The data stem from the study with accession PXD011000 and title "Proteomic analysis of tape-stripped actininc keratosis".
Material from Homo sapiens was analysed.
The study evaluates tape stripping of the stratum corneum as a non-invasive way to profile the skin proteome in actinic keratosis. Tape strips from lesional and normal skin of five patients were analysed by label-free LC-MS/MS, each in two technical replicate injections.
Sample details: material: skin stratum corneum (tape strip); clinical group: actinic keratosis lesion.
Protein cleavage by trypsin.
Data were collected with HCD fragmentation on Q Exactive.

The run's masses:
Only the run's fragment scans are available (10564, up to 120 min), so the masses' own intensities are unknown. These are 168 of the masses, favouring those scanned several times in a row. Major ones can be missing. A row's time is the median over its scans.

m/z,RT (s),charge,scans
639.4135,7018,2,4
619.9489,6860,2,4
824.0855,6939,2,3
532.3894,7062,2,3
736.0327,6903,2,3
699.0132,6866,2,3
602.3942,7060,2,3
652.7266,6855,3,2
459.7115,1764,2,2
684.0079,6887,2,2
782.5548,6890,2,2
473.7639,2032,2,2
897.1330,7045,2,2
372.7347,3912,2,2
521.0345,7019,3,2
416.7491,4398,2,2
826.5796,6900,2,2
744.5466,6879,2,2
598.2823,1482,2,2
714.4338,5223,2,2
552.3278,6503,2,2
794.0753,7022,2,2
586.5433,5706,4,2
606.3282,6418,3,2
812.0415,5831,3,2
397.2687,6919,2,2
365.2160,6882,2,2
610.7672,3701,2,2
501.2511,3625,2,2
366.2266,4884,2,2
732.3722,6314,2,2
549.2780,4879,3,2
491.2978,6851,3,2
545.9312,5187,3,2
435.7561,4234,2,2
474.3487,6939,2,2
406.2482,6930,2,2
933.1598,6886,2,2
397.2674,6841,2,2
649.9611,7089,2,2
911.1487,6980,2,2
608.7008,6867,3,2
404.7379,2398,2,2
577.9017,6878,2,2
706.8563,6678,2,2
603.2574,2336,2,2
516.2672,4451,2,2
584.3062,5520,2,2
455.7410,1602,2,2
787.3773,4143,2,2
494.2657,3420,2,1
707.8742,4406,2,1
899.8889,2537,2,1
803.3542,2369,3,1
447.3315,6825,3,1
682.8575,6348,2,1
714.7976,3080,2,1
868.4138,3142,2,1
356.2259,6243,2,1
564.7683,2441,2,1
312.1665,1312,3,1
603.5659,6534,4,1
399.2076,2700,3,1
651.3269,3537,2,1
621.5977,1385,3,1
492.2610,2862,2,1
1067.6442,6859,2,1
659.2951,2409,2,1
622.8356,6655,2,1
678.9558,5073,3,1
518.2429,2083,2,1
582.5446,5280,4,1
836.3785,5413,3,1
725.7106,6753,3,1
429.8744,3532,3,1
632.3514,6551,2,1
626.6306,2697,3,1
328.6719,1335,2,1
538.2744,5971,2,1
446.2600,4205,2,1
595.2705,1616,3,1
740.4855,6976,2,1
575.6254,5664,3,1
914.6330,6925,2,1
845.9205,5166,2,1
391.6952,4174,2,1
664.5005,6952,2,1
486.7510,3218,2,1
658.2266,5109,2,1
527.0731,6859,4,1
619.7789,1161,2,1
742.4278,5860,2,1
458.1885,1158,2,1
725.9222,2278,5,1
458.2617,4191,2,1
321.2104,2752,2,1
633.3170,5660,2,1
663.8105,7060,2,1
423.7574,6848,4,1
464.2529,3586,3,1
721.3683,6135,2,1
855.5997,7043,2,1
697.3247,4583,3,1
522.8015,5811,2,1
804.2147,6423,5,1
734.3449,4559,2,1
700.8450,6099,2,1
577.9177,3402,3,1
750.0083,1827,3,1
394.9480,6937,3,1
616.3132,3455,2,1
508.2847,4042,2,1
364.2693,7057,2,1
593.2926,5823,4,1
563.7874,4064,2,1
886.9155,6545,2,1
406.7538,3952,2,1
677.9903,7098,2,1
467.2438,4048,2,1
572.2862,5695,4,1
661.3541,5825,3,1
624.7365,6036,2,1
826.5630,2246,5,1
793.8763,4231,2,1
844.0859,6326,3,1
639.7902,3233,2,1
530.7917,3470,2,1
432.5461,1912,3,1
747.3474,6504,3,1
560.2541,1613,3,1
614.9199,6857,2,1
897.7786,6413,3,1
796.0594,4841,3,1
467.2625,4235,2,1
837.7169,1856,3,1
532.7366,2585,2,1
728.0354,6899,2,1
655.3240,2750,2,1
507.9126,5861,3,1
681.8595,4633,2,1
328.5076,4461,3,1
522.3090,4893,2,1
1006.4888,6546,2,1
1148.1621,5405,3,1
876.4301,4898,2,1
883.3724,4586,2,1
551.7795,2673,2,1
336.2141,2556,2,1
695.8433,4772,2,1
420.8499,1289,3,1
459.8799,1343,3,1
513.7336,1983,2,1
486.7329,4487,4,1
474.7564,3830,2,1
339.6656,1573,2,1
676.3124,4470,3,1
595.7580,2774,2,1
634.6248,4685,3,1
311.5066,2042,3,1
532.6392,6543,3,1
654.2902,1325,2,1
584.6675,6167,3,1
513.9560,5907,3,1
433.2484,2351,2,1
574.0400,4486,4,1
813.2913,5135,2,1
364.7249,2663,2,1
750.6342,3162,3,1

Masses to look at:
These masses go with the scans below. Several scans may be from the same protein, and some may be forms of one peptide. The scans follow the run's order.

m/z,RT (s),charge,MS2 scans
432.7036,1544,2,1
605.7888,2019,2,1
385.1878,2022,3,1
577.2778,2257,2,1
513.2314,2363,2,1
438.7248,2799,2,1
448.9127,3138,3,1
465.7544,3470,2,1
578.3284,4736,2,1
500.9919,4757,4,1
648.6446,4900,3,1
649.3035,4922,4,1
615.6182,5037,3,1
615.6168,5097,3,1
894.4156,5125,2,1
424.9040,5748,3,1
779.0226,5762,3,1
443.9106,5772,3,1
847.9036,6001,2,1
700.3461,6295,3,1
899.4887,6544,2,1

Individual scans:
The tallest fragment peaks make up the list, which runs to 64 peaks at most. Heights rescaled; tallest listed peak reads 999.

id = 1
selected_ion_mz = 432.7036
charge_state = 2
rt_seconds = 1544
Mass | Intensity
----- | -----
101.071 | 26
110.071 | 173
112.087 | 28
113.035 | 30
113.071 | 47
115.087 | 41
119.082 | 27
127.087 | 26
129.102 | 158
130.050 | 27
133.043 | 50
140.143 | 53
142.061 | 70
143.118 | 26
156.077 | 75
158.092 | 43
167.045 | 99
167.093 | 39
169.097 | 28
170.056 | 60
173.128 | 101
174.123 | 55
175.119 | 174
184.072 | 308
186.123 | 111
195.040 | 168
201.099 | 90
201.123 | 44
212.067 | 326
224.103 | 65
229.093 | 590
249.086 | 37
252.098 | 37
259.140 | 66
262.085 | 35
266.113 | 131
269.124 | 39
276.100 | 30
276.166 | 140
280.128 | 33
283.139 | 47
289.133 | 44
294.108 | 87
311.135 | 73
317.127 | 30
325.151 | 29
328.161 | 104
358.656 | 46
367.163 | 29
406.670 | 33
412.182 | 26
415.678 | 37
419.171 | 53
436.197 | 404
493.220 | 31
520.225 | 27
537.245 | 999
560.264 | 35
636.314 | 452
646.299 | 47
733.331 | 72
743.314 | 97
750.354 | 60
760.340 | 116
Fragment matches:
mz,ion
175.119,y1 +R
276.166,y2 +T
436.197,y3 +C(cam)
537.245,y4 +T
269.124,y4^2
636.314,y5 +V
750.354,y6 +N
229.093,b2 +NN
328.161,b3 +V
158.092,y1-NH3
259.140,y2-NH3
419.171,y3-NH3
733.331,y6-NH3
212.067,b2-NH3
311.135,b3-NH3
412.182,b4-NH3
201.099,a2
173.128,internal-VT-CO
201.123,internal-VT
262.085,internal-TC(cam)
112.087,imm. R-NH3
133.043,imm. C(cam)
Assignment: NNVTC(cam)TR
ID confidence: 99%
Protein: Fatty acid-binding protein 5 (FABP5, Q01469)

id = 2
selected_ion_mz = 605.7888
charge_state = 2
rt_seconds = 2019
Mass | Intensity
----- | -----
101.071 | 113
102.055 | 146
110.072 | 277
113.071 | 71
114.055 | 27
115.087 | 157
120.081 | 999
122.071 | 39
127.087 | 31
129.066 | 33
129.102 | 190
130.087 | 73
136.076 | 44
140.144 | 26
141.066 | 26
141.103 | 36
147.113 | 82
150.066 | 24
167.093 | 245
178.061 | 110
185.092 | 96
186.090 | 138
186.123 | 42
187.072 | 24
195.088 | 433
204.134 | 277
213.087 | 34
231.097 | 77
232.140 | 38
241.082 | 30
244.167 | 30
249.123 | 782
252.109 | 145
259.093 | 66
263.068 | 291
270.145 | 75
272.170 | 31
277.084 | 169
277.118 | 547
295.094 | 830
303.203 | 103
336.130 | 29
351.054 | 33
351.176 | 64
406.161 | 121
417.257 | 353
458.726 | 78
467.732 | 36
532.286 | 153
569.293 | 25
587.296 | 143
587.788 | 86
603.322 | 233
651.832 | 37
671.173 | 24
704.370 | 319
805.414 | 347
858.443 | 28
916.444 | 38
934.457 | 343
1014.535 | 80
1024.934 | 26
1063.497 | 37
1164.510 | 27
Fragment matches: nothing assigned
Assignment: none found

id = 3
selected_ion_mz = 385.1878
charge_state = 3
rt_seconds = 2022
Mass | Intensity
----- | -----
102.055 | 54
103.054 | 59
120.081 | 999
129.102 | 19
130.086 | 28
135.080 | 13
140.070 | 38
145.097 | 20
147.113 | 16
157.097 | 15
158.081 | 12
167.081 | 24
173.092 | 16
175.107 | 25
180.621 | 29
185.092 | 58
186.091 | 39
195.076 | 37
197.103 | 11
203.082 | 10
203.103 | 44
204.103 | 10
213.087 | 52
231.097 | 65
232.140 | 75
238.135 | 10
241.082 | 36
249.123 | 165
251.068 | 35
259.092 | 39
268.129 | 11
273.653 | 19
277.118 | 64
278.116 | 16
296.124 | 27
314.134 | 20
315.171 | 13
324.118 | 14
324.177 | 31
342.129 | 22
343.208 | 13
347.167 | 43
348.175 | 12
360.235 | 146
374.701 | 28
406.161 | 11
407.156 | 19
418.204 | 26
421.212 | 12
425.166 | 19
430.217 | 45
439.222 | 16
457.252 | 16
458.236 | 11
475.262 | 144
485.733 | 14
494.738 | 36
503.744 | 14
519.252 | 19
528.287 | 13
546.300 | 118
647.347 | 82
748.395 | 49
Fragment matches:
mz,ion
147.113,y1 +K
360.235,y3 +GR
180.621,y3^2
475.262,y4 +D
238.135,y4^2
546.300,y5 +A
273.653,y5^2
647.347,y6 +T
324.177,y6^2
748.395,y7 +T
374.701,y7^2
439.222,y8^2 +E
503.744,y9^2 +E
277.118,b2 +FE
406.161,b3 +E
129.102,y1-H2O
130.086,y1-NH3
343.208,y3-NH3
457.252,y4-H2O
458.236,y4-NH3
528.287,y5-H2O
315.171,y6-H2O^2
430.217,y8-H2O^2
494.738,y9-H2O^2
249.123,a2
145.097,internal-TA-CO
173.092,internal-TA
175.107,internal-TT-CO
185.092,internal-TT-H2O
203.103,internal-TT
213.087,internal-ET-H2O
231.097,internal-ET
241.082,internal-EE-H2O
259.092,internal-EE
102.055,imm. E
120.081,imm. F
Assignment: FEETTADGRK
ID confidence: 99%
Protein: Fatty acid-binding protein 5 (FABP5, Q01469)

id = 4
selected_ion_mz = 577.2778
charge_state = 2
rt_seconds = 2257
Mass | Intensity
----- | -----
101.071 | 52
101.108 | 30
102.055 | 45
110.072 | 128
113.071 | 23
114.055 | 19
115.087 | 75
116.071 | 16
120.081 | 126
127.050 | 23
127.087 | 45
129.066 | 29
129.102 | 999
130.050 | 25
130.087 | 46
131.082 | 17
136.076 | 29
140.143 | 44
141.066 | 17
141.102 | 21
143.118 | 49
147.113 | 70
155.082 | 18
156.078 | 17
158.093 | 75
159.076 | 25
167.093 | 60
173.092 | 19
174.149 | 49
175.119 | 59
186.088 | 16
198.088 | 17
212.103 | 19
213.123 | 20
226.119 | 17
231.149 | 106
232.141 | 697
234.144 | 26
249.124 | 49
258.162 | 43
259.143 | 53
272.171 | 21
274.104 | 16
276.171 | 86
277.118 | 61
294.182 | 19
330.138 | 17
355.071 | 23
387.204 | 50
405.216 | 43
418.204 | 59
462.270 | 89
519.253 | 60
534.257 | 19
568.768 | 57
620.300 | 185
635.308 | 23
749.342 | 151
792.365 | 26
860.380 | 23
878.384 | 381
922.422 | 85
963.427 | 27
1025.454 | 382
Fragment matches:
mz,ion
175.119,y1 +R
232.141,y2 +G
418.204,y4 +AD
519.253,y5 +T
620.300,y6 +T
749.342,y7 +E
878.384,y8 +E
1025.454,y9 +F
276.171,b2 +KF
405.216,b3 +E
534.257,b4 +E
635.308,b5 +T
922.422,b8 +TAD
158.093,y1-NH3
330.138,y3-NH3
860.380,y8-H2O
258.162,b2-H2O
259.143,b2-NH3
387.204,b3-H2O
101.108,a1
568.768,precursor-NH3^2
155.082,internal-TA-H2O
173.092,internal-TA
249.124,internal-FE-CO
277.118,internal-FE
102.055,imm. E
120.081,imm. F
Assignment: KFEETTADGR
ID confidence: 99%
Protein: Fatty acid-binding protein 5 (FABP5, Q01469)

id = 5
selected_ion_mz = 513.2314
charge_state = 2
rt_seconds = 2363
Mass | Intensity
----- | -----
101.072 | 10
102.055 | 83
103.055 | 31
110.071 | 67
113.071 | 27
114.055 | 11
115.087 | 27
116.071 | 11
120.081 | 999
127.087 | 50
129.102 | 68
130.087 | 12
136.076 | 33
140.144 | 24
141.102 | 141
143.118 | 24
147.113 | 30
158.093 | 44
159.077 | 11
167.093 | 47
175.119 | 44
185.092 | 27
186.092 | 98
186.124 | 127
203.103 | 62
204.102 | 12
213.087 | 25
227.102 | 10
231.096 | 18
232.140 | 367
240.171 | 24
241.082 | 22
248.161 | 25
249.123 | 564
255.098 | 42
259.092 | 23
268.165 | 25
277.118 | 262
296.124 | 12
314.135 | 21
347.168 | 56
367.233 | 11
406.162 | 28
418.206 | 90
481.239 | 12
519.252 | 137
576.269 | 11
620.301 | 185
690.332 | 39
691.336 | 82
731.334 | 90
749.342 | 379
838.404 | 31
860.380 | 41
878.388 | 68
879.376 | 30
Relative to scan 4, the neutral mass is about 128.09 Da lighter. Shared peaks include that scan's y1, y2, y4, y5, y6, y7 and y8. Shifted by that mass: scan 4's b3 to 277.118 (b2 here), b4 to 406.162 (b3 here).
Fragment matches:
mz,ion
175.119,y1 +R
232.140,y2 +G
347.168,y3 +D
418.206,y4 +A
519.252,y5 +T
620.301,y6 +T
749.342,y7 +E
878.388,y8 +E
277.118,b2 +FE
406.162,b3 +E
158.093,y1-NH3
731.334,y7-H2O
860.380,y8-H2O
249.123,a2
185.092,internal-TT-H2O
203.103,internal-TT
213.087,internal-ET-H2O
231.096,internal-ET
241.082,internal-EE-H2O
259.092,internal-EE
102.055,imm. E
120.081,imm. F
Assignment: FEETTADGR
ID confidence: 99%
Protein: Fatty acid-binding protein 5 (FABP5, Q01469)

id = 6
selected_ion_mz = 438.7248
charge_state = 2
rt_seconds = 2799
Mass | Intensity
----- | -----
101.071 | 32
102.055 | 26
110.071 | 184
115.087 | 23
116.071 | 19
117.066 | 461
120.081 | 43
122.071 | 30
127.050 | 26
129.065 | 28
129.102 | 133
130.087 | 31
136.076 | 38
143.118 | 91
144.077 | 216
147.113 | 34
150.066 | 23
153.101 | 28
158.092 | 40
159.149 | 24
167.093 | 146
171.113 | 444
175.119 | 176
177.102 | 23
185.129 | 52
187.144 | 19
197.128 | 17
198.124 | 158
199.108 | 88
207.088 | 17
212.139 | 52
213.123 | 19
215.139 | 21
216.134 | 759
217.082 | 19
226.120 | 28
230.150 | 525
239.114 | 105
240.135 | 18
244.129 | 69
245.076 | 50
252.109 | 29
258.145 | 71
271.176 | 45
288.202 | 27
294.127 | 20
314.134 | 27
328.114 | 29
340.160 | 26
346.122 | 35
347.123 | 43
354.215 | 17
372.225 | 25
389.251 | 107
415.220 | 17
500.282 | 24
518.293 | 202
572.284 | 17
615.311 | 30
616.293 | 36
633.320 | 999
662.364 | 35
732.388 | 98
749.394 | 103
Fragment matches:
mz,ion
175.119,y1 +R
288.202,y2 +L
389.251,y3 +T
518.293,y4 +E
633.320,y5 +D
732.388,y6 +V
244.129,b2 +(cam)-SV
158.092,y1-NH3
271.176,y2-NH3
372.225,y3-NH3
500.282,y4-H2O
615.311,y5-H2O
616.293,y5-NH3
226.120,b2-H2O
117.066,a1
216.134,a2
187.144,internal-TL-CO
197.128,internal-TL-H2O
215.139,internal-TL
217.082,internal-DE-CO
245.076,internal-DE
328.114,internal-DET-H2O
346.122,internal-DET
102.055,imm. E
Assignment: (cam)-SVDETLR
ID confidence: 85%
Protein: Peroxiredoxin-1 (PRDX1, Q06830) (or a close relative)

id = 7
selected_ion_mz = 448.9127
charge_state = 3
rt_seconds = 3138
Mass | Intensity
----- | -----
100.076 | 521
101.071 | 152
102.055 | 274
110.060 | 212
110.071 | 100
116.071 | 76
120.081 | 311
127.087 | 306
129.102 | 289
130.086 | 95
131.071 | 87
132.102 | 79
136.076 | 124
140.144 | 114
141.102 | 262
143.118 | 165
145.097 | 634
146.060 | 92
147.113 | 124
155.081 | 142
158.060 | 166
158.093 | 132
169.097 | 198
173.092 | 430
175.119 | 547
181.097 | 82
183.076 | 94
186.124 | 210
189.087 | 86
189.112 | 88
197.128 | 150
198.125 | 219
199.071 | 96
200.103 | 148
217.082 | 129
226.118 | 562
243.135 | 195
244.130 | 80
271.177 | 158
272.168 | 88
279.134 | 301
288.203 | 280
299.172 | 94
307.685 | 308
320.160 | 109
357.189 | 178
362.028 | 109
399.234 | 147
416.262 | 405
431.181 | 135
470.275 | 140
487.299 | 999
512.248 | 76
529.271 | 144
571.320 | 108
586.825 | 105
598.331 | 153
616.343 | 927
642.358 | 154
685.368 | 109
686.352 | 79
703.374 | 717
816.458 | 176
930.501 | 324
Fragment matches:
mz,ion
175.119,y1 +R
288.203,y2 +L
416.262,y3 +Q
487.299,y4 +A
616.343,y5 +E
703.374,y6 +S
816.458,y7 +L
930.501,y8 +N
529.271,b5
642.358,b6 +L
158.093,y1-NH3
271.177,y2-NH3
399.234,y3-NH3
470.275,y4-NH3
598.331,y5-H2O
685.368,y6-H2O
686.352,y6-NH3
512.248,b5-NH3
101.071,a1
186.124,internal-GK
189.087,internal-SE-CO
199.071,internal-SE-H2O
200.103,internal-AQ
217.082,internal-SE
102.055,imm. E
Assignment: (cam)-ATGKNLSEAQLR
ID confidence: 50%
Competing matches: ATGK(cam)NLSEAQLR (25%)
Protein: Calmodulin-like protein 5 (CALML5, Q9NZT1), if the peptide is right

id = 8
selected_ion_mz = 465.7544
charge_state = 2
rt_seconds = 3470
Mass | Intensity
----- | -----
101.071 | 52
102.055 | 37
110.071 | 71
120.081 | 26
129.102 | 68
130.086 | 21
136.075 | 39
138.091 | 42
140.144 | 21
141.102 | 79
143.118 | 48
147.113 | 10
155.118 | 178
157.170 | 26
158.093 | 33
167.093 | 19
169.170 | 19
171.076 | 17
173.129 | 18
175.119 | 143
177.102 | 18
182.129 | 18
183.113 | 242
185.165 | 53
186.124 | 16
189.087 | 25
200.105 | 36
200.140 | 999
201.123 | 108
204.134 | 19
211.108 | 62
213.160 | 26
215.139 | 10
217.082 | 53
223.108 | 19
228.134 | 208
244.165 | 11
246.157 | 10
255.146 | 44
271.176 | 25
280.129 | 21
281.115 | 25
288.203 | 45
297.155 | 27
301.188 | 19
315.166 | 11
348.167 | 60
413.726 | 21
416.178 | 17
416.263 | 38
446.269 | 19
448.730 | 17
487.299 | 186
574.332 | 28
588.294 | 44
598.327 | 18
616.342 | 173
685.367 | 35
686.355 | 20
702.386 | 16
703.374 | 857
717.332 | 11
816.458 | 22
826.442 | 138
Fragment matches:
mz,ion
175.119,y1 +R
288.203,y2 +L
416.263,y3 +Q
487.299,y4 +A
616.342,y5 +E
703.374,y6 +S
816.458,y7 +L
228.134,b2 +NL
315.166,b3 +S
158.093,y1-NH3
271.176,y2-NH3
598.327,y5-H2O
685.367,y6-H2O
211.108,b2-NH3
297.155,b3-H2O
200.140,a2
173.129,internal-LS-CO
183.113,internal-LS-H2O
189.087,internal-SE-CO
200.105,internal-AQ
201.123,internal-LS
217.082,internal-SE
416.178,internal-SEAQ
101.071,imm. Q
102.055,imm. E
Assignment: NLSEAQLR
ID confidence: 99%
Protein: Calmodulin-like protein 5 (CALML5, Q9NZT1)

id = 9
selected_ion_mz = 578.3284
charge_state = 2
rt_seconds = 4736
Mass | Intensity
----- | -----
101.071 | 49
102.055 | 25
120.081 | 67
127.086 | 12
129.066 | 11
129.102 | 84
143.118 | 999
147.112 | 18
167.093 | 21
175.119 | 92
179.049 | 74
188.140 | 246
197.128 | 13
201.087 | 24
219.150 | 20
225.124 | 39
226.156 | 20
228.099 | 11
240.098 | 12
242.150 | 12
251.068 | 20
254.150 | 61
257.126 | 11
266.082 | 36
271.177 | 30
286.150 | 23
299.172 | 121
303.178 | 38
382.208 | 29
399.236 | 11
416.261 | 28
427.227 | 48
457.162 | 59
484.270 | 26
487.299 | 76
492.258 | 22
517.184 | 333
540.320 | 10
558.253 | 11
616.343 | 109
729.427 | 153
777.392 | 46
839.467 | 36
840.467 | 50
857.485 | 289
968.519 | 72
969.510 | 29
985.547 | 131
Fragment matches:
mz,ion
175.119,y1 +R
303.178,y2 +Q
416.261,y3 +L
487.299,y4 +A
616.343,y5 +E
729.427,y6 +L
857.485,y7 +Q
985.547,y8 +Q
299.172,b2 +(cam)-IQ
427.227,b3 +Q
540.320,b4 +L
286.150,y2-NH3
839.467,y7-H2O
968.519,y8-NH3
484.270,y8-H2O^2
143.118,a1
271.177,a2
399.236,a3
201.087,internal-EA
242.150,internal-QL
257.126,internal-QQ
101.071,imm. Q
102.055,imm. E
Assignment: (cam)-IQQLEALQR
ID confidence: 85%
Protein: Aldehyde dehydrogenase, dimeric NADP-preferring (ALDH3A1, P30838)

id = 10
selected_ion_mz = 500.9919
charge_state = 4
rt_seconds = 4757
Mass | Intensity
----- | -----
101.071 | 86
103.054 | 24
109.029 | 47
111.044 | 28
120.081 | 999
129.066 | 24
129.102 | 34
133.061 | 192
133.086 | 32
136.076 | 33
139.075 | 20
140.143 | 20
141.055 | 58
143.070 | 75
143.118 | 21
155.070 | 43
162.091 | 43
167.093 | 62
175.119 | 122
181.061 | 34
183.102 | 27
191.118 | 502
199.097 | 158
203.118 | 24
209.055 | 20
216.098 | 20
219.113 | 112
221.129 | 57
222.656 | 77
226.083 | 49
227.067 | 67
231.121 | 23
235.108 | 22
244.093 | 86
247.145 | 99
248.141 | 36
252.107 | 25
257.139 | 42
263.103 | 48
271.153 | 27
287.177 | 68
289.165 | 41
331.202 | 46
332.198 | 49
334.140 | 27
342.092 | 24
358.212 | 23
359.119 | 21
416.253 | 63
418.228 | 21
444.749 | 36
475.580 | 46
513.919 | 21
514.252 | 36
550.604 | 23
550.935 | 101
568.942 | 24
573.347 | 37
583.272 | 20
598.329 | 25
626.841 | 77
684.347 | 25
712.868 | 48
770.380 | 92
Fragment matches:
mz,ion
175.119,y1 +R
222.656,y3^2 +LR
573.347,y4 +E
287.177,y4^2
444.749,y7^2 +TVD
598.329,y9^2 +H(cam)I
626.841,y10^2 +G
418.228,y10^3
712.868,y12^2 +GD
475.580,y12^3
770.380,y13^2 +D
513.919,y13^3
219.113,b2 +AF
334.140,b3 +D
191.118,a2
216.098,internal-DQ-CO
235.108,internal-FD-CO
244.093,internal-DQ
252.107,internal-GH(cam)
263.103,internal-FD
359.119,internal-DQD
101.071,imm. Q
120.081,imm. F
514.252,y13^3 13C
Assignment: AFDQDGDGH(cam)ITVDELRR
ID confidence: 70%
Protein: Calmodulin-like protein 5 (CALML5, Q9NZT1), if the peptide is right

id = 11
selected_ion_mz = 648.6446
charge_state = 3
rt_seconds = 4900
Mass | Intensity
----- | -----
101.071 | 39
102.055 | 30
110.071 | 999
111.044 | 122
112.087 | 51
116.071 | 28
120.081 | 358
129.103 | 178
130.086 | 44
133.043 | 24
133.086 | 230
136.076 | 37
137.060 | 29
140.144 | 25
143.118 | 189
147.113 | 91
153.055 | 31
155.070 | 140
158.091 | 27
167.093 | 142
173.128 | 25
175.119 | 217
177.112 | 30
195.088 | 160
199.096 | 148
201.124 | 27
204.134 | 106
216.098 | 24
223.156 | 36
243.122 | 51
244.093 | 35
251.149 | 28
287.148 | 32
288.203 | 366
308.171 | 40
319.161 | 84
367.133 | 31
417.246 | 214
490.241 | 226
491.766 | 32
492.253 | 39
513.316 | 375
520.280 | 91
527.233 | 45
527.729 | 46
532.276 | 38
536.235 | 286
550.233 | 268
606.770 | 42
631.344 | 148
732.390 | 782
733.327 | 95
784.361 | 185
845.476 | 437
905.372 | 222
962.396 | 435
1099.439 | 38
Fragment matches:
mz,ion
175.119,y1 +R
288.203,y2 +L
417.246,y3 +E
532.276,y4 +D
631.344,y5 +V
732.390,y6 +T
845.476,y7 +I
491.766,y8^2 +H
520.280,y9^2 +G
490.241,b4
733.327,b6 +QD
905.372,b8 +GD
962.396,b9 +G
550.233,b10^2 +H
606.770,b11^2 +I
158.091,y1-NH3
167.093,internal-GH-CO
173.128,internal-TV-CO
195.088,internal-GH
201.124,internal-TV
216.098,internal-DQ-CO
223.156,internal-HI-CO
244.093,internal-DQ
251.149,internal-HI
308.171,internal-GHI
101.071,imm. Q
102.055,imm. E
110.071,imm. H
112.087,imm. R-NH3
120.081,imm. F
Assignment: RAFDQDGDGHITVDELR
ID confidence: 99%
Protein: Calmodulin-like protein 5 (CALML5, Q9NZT1)

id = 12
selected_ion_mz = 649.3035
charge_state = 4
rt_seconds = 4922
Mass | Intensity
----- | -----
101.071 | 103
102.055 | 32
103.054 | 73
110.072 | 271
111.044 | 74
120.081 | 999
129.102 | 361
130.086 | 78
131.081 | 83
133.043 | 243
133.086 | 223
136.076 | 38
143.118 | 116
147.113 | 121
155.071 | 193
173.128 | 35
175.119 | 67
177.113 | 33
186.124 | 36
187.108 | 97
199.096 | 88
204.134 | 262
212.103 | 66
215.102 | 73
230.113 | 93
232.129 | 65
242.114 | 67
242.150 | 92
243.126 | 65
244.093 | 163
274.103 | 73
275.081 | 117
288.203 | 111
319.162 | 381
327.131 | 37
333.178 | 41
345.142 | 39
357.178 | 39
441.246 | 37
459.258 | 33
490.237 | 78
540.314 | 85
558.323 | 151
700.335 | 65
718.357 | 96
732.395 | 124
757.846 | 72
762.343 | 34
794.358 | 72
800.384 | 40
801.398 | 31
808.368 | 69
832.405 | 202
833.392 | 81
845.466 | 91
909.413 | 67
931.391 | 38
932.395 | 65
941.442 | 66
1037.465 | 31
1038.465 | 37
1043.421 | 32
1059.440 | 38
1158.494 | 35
Fragment matches:
mz,ion
147.113,y1 +K
204.134,y2 +G
319.162,y3 +D
931.391,y7
1059.440,y8 +Q
700.335,y12^2
757.846,y13^2 +D
808.368,y14^2 +T
459.258,b4
558.323,b5 +V
718.357,b6 +C(cam)
832.405,b7 +N
490.237,b8^2 +F
129.102,y1-H2O
130.086,y1-NH3
186.124,y2-H2O
187.108,y2-NH3
441.246,b4-H2O
540.314,b5-H2O
212.103,internal-TQ-H2O
230.113,internal-TQ
242.150,internal-GAL
244.093,internal-DGA
274.103,internal-TDG
275.081,internal-C(cam)N
345.142,internal-TDGA
357.178,internal-DGAL
101.071,imm. Q
102.055,imm. E
110.072,imm. H
120.081,imm. F
133.043,imm. C(cam)
Assignment: KTQTVC(cam)NFTDGALVQHQEW(diox)DGK
ID confidence: 65%
Protein: Fatty acid-binding protein 5 (FABP5, Q01469), if the peptide is right

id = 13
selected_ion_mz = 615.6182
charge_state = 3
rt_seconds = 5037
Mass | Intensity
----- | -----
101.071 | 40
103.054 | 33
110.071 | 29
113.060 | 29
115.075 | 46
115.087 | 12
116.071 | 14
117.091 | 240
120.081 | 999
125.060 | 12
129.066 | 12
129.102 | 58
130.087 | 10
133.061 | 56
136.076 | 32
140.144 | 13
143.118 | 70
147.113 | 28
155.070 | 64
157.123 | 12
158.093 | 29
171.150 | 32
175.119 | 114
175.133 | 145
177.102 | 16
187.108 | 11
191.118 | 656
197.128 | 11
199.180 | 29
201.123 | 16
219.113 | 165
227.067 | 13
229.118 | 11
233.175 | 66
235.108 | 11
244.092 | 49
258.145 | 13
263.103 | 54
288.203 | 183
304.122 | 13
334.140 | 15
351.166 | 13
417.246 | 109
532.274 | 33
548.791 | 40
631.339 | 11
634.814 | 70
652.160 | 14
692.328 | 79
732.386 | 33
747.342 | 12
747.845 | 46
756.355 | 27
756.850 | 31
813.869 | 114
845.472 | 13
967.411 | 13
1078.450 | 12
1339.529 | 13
Relative to scan 11, this peptide measures about 99.08 Da lighter. Recurring here: scan 11's y1, y2, y3, y4, y5, y6 and y7.
Fragment matches:
mz,ion
175.119,y1 +R
288.203,y2 +L
417.246,y3 +E
532.274,y4 +D
631.339,y5 +V
732.386,y6 +T
845.472,y7 +I
548.791,y9^2 +GH(cam)
634.814,y11^2 +GD
692.328,y12^2 +D
756.355,y13^2 +Q
813.869,y14^2 +D
219.113,b2 +AF
334.140,b3 +D
158.093,y1-NH3
747.845,y13-NH3^2
191.118,a2
201.123,internal-TV
235.108,internal-FD-CO
244.092,internal-DQ
263.103,internal-FD
101.071,imm. Q
110.071,imm. H
120.081,imm. F
756.850,y13^2 13C
Assignment: AFDQDGDGH(cam)ITVDELR
ID confidence: 70%
Protein: Calmodulin-like protein 5 (CALML5, Q9NZT1), if the peptide is right

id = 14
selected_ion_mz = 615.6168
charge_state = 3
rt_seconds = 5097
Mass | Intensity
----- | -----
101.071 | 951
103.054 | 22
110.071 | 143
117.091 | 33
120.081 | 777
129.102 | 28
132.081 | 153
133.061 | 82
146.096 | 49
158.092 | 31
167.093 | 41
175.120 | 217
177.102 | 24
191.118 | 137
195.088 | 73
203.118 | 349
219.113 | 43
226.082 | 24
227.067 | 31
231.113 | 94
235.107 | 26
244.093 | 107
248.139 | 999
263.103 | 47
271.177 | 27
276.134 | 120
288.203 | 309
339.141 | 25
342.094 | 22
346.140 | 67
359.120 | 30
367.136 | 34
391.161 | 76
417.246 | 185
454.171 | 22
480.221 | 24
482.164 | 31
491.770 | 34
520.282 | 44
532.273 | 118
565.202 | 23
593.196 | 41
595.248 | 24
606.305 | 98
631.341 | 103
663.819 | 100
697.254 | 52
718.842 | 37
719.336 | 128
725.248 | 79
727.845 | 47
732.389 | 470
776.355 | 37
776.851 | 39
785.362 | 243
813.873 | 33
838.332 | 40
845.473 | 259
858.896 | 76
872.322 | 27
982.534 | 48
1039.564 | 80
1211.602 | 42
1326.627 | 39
Against scan 11, this peptide measures about 99.08 Da lighter. Shared peaks include that scan's y2, y3, y4, y5, y6, y7, y8^2 and y9^2. Moved by the same mass: scan 11's b4 to 391.161 (b3 here).
Fragment matches:
mz,ion
175.120,y1 +R
288.203,y2 +L
417.246,y3 +E
532.273,y4 +D
631.341,y5 +V
732.389,y6 +T
845.473,y7 +I
982.534,y8 +H
491.770,y8^2
520.282,y9^2 +G
1211.602,y11 +GD
606.305,y11^2
1326.627,y12 +D
663.819,y12^2
727.845,y13^2 +Q
785.362,y14^2 +D
858.896,y15^2 +F
276.134,b2 +(cam)-AF
391.161,b3 +D
158.092,y1-NH3
271.177,y2-NH3
718.842,y13-H2O^2
719.336,y13-NH3^2
776.355,y14-H2O^2
776.851,y14-NH3^2
101.071,a1
248.139,a2
167.093,internal-GH-CO
195.088,internal-GH
235.107,internal-FD-CO
244.093,internal-DQ
263.103,internal-FD
359.120,internal-DQD
367.136,internal-GDGH
110.071,imm. H
120.081,imm. F
Assignment: (cam)-AFDQDGDGHITVDELR
ID confidence: 85%
Protein: Calmodulin-like protein 5 (CALML5, Q9NZT1)

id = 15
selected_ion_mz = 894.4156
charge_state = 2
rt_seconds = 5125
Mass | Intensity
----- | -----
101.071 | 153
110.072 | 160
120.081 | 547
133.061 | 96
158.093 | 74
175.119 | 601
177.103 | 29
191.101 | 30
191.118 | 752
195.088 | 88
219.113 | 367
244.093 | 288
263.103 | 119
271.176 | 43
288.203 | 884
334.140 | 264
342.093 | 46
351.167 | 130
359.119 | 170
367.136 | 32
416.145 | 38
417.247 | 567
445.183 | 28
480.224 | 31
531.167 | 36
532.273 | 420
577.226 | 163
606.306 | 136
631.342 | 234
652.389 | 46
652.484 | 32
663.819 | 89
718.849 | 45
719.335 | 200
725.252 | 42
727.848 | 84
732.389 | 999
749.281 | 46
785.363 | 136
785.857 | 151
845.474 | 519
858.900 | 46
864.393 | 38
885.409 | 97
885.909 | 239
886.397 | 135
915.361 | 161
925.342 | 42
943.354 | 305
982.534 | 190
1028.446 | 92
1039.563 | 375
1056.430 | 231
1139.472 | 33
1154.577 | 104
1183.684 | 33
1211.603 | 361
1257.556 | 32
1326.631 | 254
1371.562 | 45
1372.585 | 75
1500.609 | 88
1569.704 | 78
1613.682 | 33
Relative to scan 14, the neutral mass is about 57.01 Da lighter. Recurring here: scan 14's y8, y11, y11^2, y12, y12^2, y13^2, y14^2 and y15^2. Moved by the same mass: scan 14's b3 to 334.140.
Fragment matches:
mz,ion
175.119,y1 +R
288.203,y2 +L
417.247,y3 +E
532.273,y4 +D
631.342,y5 +V
732.389,y6 +T
845.474,y7 +I
982.534,y8 +H
1039.563,y9 +G
1154.577,y10 +D
1211.603,y11 +G
606.306,y11^2
1326.631,y12 +D
663.819,y12^2
727.848,y13^2 +Q
1569.704,y14 +D
785.363,y14^2
858.900,y15^2 +F
219.113,b2 +AF
334.140,b3 +D
577.226,b5 +QD
749.281,b7 +GD
943.354,b9 +GH
158.093,y1-NH3
271.176,y2-NH3
718.849,y13-H2O^2
719.335,y13-NH3^2
925.342,b9-H2O
1139.472,b11-H2O
191.118,a2
915.361,a9
885.409,precursor-H2O^2
885.909,precursor-NH3^2
195.088,internal-GH
244.093,internal-DQ
263.103,internal-FD
359.119,internal-DQD
367.136,internal-GDGH
416.145,internal-DQDG
101.071,imm. Q
110.072,imm. H
120.081,imm. F
Assignment: AFDQDGDGHITVDELR
ID confidence: 99%
Protein: Calmodulin-like protein 5 (CALML5, Q9NZT1)

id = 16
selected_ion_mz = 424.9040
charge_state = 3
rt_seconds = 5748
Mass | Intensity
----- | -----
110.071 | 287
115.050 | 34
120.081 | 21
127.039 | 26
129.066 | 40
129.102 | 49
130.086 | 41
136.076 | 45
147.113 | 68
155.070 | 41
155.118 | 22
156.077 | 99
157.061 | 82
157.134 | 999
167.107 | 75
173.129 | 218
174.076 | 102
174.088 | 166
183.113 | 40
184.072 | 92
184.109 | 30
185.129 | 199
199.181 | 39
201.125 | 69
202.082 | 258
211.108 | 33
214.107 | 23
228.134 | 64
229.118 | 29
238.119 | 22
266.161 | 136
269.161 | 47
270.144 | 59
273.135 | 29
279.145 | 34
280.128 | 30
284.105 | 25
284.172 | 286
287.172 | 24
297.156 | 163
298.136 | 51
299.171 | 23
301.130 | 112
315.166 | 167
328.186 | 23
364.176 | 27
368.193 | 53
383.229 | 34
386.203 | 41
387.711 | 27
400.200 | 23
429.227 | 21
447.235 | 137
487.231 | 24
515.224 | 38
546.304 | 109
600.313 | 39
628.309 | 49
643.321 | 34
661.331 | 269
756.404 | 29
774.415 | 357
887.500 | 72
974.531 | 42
Fragment matches:
mz,ion
147.113,y1 +K
284.172,y2 +H
447.235,y3 +Y
546.304,y4 +V
661.331,y5 +D
774.415,y6 +I
387.711,y6^2
887.500,y7 +I
974.531,y8 +S
185.129,b2 +AL
299.171,b3 +N
386.203,b4 +S
129.102,y1-H2O
130.086,y1-NH3
266.161,y2-H2O
429.227,y3-H2O
643.321,y5-H2O
756.404,y6-H2O
368.193,b4-H2O
157.134,a2
173.129,internal-SI-CO
174.088,internal-NS-CO
183.113,internal-SI-H2O
184.072,internal-NS-H2O
201.125,internal-SI
202.082,internal-NS
228.134,internal-LN
229.118,internal-ID
273.135,internal-YH-CO
297.156,internal-LNS-H2O
301.130,internal-YH
315.166,internal-LNS
328.186,internal-IDV
400.200,internal-VYH
515.224,internal-DVYH
110.071,imm. H
136.076,imm. Y
Assignment: ALNSIIDVYHK
ID confidence: 99%
Protein: Protein S100-A8 (S100A8, P05109)

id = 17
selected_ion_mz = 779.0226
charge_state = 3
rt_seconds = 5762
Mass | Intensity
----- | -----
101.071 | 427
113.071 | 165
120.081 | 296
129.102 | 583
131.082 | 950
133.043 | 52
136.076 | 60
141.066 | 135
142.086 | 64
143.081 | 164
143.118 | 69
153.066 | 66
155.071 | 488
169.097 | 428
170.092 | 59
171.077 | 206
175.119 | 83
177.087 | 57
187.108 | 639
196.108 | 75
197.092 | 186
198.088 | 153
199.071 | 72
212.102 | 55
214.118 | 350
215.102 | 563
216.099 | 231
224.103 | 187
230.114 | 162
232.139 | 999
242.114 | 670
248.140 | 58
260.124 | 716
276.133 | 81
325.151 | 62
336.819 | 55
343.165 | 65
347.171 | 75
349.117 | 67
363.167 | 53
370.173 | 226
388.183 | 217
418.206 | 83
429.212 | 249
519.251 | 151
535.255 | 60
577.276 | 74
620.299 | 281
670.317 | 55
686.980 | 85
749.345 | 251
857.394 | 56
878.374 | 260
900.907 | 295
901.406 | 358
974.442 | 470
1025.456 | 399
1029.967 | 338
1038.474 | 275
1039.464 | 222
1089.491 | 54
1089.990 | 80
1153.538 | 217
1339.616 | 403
Compared with scan 4, the neutral mass is about 1181.50 Da heavier. The peaks in common include that scan's y1, y2, y4, y5, y6, y7, y8 and y9.
Fragment matches:
mz,ion
175.119,y1 +R
232.139,y2 +G
347.171,y3 +D
418.206,y4 +A
519.251,y5 +T
620.299,y6 +T
749.345,y7 +E
878.374,y8 +E
1025.456,y9 +F
1153.538,y10 +K
577.276,y10^2
1339.616,y12 +GE
670.317,y12^2
857.394,y15^2 +C(cam)TL
900.907,y16^2 +S
974.442,y17^2 +F
1038.474,y18^2 +Q
260.124,b2 +(cam)-TT
388.183,b3 +Q
535.255,b4 +F
1029.967,y18-NH3^2
242.114,b2-H2O
370.173,b3-H2O
131.082,a1
212.102,internal-TQ-H2O
230.114,internal-TQ
248.140,internal-QF-CO
276.133,internal-QF
349.117,internal-SC(cam)T
363.167,internal-QFS
101.071,imm. Q
120.081,imm. F
133.043,imm. C(cam)
901.406,y16^2 13C
Assignment: (cam)-TTQFSC(cam)TLGEKFEETTADGR
ID confidence: 75%
Protein: Fatty acid-binding protein 5 (FABP5, Q01469), if the peptide is right

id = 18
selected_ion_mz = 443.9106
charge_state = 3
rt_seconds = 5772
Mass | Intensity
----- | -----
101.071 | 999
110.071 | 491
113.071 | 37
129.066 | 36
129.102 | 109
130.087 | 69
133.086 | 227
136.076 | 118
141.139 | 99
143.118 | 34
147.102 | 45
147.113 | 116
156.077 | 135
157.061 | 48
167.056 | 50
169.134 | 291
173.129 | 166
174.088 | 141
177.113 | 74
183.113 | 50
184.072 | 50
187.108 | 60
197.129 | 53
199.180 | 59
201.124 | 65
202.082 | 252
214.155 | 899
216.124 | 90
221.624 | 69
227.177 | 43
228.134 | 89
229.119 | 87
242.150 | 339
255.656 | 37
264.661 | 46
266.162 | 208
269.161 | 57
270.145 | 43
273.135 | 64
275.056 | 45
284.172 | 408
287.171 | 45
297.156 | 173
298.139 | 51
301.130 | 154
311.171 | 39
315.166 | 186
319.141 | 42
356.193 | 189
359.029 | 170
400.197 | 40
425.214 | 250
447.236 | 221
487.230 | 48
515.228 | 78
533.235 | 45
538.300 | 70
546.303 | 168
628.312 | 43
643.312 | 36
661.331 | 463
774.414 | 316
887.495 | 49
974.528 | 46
Against scan 16, this peptide measures about 57.02 Da heavier. The peaks in common include that scan's y1, y2, y3, y4, y5, y6, y7 and y8. Shifted by that mass: that scan's b2 to 242.150, b3 to 356.193.
Fragment matches:
mz,ion
147.113,y1 +K
284.172,y2 +H
447.236,y3 +Y
546.303,y4 +V
661.331,y5 +D
774.414,y6 +I
887.495,y7 +I
974.528,y8 +S
129.066,b1 +(cam)-A
242.150,b2 +L
356.193,b3 +N
129.102,y1-H2O
130.087,y1-NH3
266.162,y2-H2O
425.214,b4-H2O
538.300,b5-H2O
101.071,a1
214.155,a2
173.129,internal-SI-CO
174.088,internal-NS-CO
183.113,internal-SI-H2O
184.072,internal-NS-H2O
199.180,internal-II-CO
201.124,internal-SI
202.082,internal-NS
227.177,internal-II
228.134,internal-LN
229.119,internal-ID
273.135,internal-YH-CO
297.156,internal-LNS-H2O
301.130,internal-YH
315.166,internal-LNS
400.197,internal-VYH
515.228,internal-DVYH
110.071,imm. H
136.076,imm. Y
Assignment: (cam)-ALNSIIDVYHK
ID confidence: 85%
Protein: Protein S100-A8 (S100A8, P05109)

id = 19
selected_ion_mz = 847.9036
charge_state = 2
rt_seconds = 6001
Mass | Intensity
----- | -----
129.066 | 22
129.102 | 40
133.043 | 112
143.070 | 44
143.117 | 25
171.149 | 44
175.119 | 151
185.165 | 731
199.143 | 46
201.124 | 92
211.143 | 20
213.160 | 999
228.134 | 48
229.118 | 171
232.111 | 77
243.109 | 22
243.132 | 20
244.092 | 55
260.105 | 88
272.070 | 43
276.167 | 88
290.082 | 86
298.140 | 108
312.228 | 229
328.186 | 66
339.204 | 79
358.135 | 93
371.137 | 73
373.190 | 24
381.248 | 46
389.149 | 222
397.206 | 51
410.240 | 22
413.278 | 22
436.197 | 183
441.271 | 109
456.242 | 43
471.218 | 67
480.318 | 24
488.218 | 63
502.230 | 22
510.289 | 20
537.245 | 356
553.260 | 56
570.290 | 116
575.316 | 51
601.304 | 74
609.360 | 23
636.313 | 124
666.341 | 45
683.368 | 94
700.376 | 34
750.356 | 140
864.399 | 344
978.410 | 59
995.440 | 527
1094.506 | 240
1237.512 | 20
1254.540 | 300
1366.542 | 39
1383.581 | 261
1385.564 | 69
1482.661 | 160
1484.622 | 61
Against scan 1, this peptide measures about 830.40 Da heavier. Recurring here: scan 1's y1, y2, y3, y4, y5 and y6.
Fragment matches:
mz,ion
175.119,y1 +R
276.167,y2 +T
436.197,y3 +C(cam)
537.245,y4 +T
636.313,y5 +V
750.356,y6 +N
864.399,y7 +N
995.440,y8 +M
1094.506,y9 +V
1254.540,y10 +C(cam)
1383.581,y11 +E
1482.661,y12 +V
213.160,b2 +LV
312.228,b3 +V
441.271,b4 +E
601.304,b5 +C(cam)
700.376,b6 +V
978.410,y8-NH3
1237.512,y10-NH3
185.165,a2
413.278,a4
171.149,internal-VV-CO
199.143,internal-VV
201.124,internal-VT
229.118,internal-VE
232.111,internal-C(cam)V-CO
260.105,internal-C(cam)V
272.070,internal-EC(cam)-H2O
290.082,internal-EC(cam)
328.186,internal-VVE
371.137,internal-VEC(cam)-H2O
389.149,internal-VEC(cam)
488.218,internal-VVEC(cam)
133.043,imm. C(cam)
Assignment: LVVEC(cam)VMNNVTC(cam)TR
ID confidence: 99%
Protein: Fatty acid-binding protein 5 (FABP5, Q01469)

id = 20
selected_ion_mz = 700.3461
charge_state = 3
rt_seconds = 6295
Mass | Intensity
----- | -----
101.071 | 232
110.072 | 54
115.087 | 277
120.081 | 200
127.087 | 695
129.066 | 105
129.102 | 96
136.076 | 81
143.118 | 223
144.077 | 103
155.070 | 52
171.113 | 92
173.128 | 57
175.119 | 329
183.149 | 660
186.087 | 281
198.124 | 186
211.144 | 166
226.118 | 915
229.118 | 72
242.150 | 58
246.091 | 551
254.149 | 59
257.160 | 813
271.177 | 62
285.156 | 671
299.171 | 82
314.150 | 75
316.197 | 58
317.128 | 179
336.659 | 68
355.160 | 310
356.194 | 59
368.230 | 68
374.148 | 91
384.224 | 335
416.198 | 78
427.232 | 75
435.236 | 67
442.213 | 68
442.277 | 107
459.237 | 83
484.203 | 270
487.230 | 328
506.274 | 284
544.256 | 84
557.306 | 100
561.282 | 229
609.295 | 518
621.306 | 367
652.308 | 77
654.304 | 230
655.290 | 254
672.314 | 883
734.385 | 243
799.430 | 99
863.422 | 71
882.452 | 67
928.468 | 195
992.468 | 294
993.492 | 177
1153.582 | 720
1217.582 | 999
Fragment matches:
mz,ion
175.119,y1 +R
435.236,y3 +M(ox)I
506.274,y4 +A
621.306,y5 +D
734.385,y6 +L
863.422,y7 +E
992.468,y8 +E
1217.582,y10 +PQ
609.295,y10^2
246.091,b2 +(carb)-AM
317.128,b3 +A
374.148,b4 +G
487.230,b5 +L
544.256,b6 +G
672.314,b7 +Q
882.452,b9 +PL
271.177,y2-NH3
442.277,y4-CH4SO
557.306,y5-CH4SO
799.430,y7-CH4SO
928.468,y8-CH4SO
1153.582,y10-CH4SO
654.304,b7-H2O
655.290,b7-NH3
459.237,a5
242.150,internal-AGL
299.171,internal-LGQ
355.160,internal-PQE
356.194,internal-GLGQ
484.203,internal-PQEE
101.071,imm. Q
Assignment: (carb)-AMAGLGQPLPQEELDAM(ox)IR
ID confidence: 85%
Protein: Calmodulin-like protein 5 (CALML5, Q9NZT1)

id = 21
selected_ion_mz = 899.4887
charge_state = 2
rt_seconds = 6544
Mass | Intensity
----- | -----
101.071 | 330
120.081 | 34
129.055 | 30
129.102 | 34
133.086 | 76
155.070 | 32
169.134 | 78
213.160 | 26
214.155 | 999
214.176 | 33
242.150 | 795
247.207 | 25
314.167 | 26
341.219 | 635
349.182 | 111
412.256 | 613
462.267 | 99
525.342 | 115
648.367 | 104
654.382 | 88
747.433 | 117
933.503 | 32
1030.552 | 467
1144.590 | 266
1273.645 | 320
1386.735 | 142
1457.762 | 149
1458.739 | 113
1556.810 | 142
Fragment matches:
mz,ion
349.182,y3 +SSR
462.267,y4 +I
648.367,y6 +SV
747.433,y7 +V
933.503,y9 +AD
1030.552,y10 +P
1144.590,y11 +N
1273.645,y12 +E
1386.735,y13 +I
1457.762,y14 +A
242.150,b2 +(cam)-AI
341.219,b3 +V
412.256,b4 +A
525.342,b5 +I
654.382,b6 +E
101.071,a1
214.155,a2
213.160,internal-IV
Assignment: (cam)-AIVAIENPADVSVISSR
ID confidence: 75%
Protein: Small ribosomal subunit protein uS2B (RPSA2, A0A8I5KQE6) (or a close relative), if the peptide is right

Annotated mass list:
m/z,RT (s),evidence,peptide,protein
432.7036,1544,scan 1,NNVTC(cam)TR,FABP5
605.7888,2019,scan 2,not assigned,-
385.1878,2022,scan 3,FEETTADGRK,FABP5
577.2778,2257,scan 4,KFEETTADGR,FABP5
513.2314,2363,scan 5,FEETTADGR,FABP5
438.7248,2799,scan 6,(cam)-SVDETLR,PRDX1 (or a close relative)
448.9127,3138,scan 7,(cam)-ATGKNLSEAQLR (uncertain),"CALML5, if the peptide is right"
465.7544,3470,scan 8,NLSEAQLR,CALML5
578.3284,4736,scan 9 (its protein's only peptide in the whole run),(cam)-IQQLEALQR,ALDH3A1 (rests on one peptide)
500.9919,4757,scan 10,AFDQDGDGH(cam)ITVDELRR (uncertain),"CALML5, if the peptide is right"
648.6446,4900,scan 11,RAFDQDGDGHITVDELR,CALML5
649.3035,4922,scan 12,KTQTVC(cam)NFTDGALVQHQEW(diox)DGK (uncertain),"FABP5, if the peptide is right"
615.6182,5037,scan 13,AFDQDGDGH(cam)ITVDELR (uncertain),"CALML5, if the peptide is right"
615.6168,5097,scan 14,(cam)-AFDQDGDGHITVDELR,CALML5
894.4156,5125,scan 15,AFDQDGDGHITVDELR,CALML5
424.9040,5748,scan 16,ALNSIIDVYHK,S100A8
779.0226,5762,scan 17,(cam)-TTQFSC(cam)TLGEKFEETTADGR (uncertain),"FABP5, if the peptide is right"
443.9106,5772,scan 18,(cam)-ALNSIIDVYHK,S100A8
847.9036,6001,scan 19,LVVEC(cam)VMNNVTC(cam)TR,FABP5
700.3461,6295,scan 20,(carb)-AMAGLGQPLPQEELDAM(ox)IR,CALML5
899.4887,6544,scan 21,(cam)-AIVAIENPADVSVISSR (uncertain),"RPSA2 (or a close relative), if the peptide is right"

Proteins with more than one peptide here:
- Scans 1, 3, 4, 5 and 19: 5 peptides of Fatty acid-binding protein 5 (FABP5, Q01469). These scans cover residues 72-82 and 116-129 of its 135 residues. Scans 12 and 17 may belong here too.
- Scans 8, 11, 14, 15 and 20: 4 peptides of Calmodulin-like protein 5 (CALML5, Q9NZT1). These scans cover residues 43-50, 88-104 and 106-124 of its 146 residues. Scans 7, 10 and 13 may belong here too.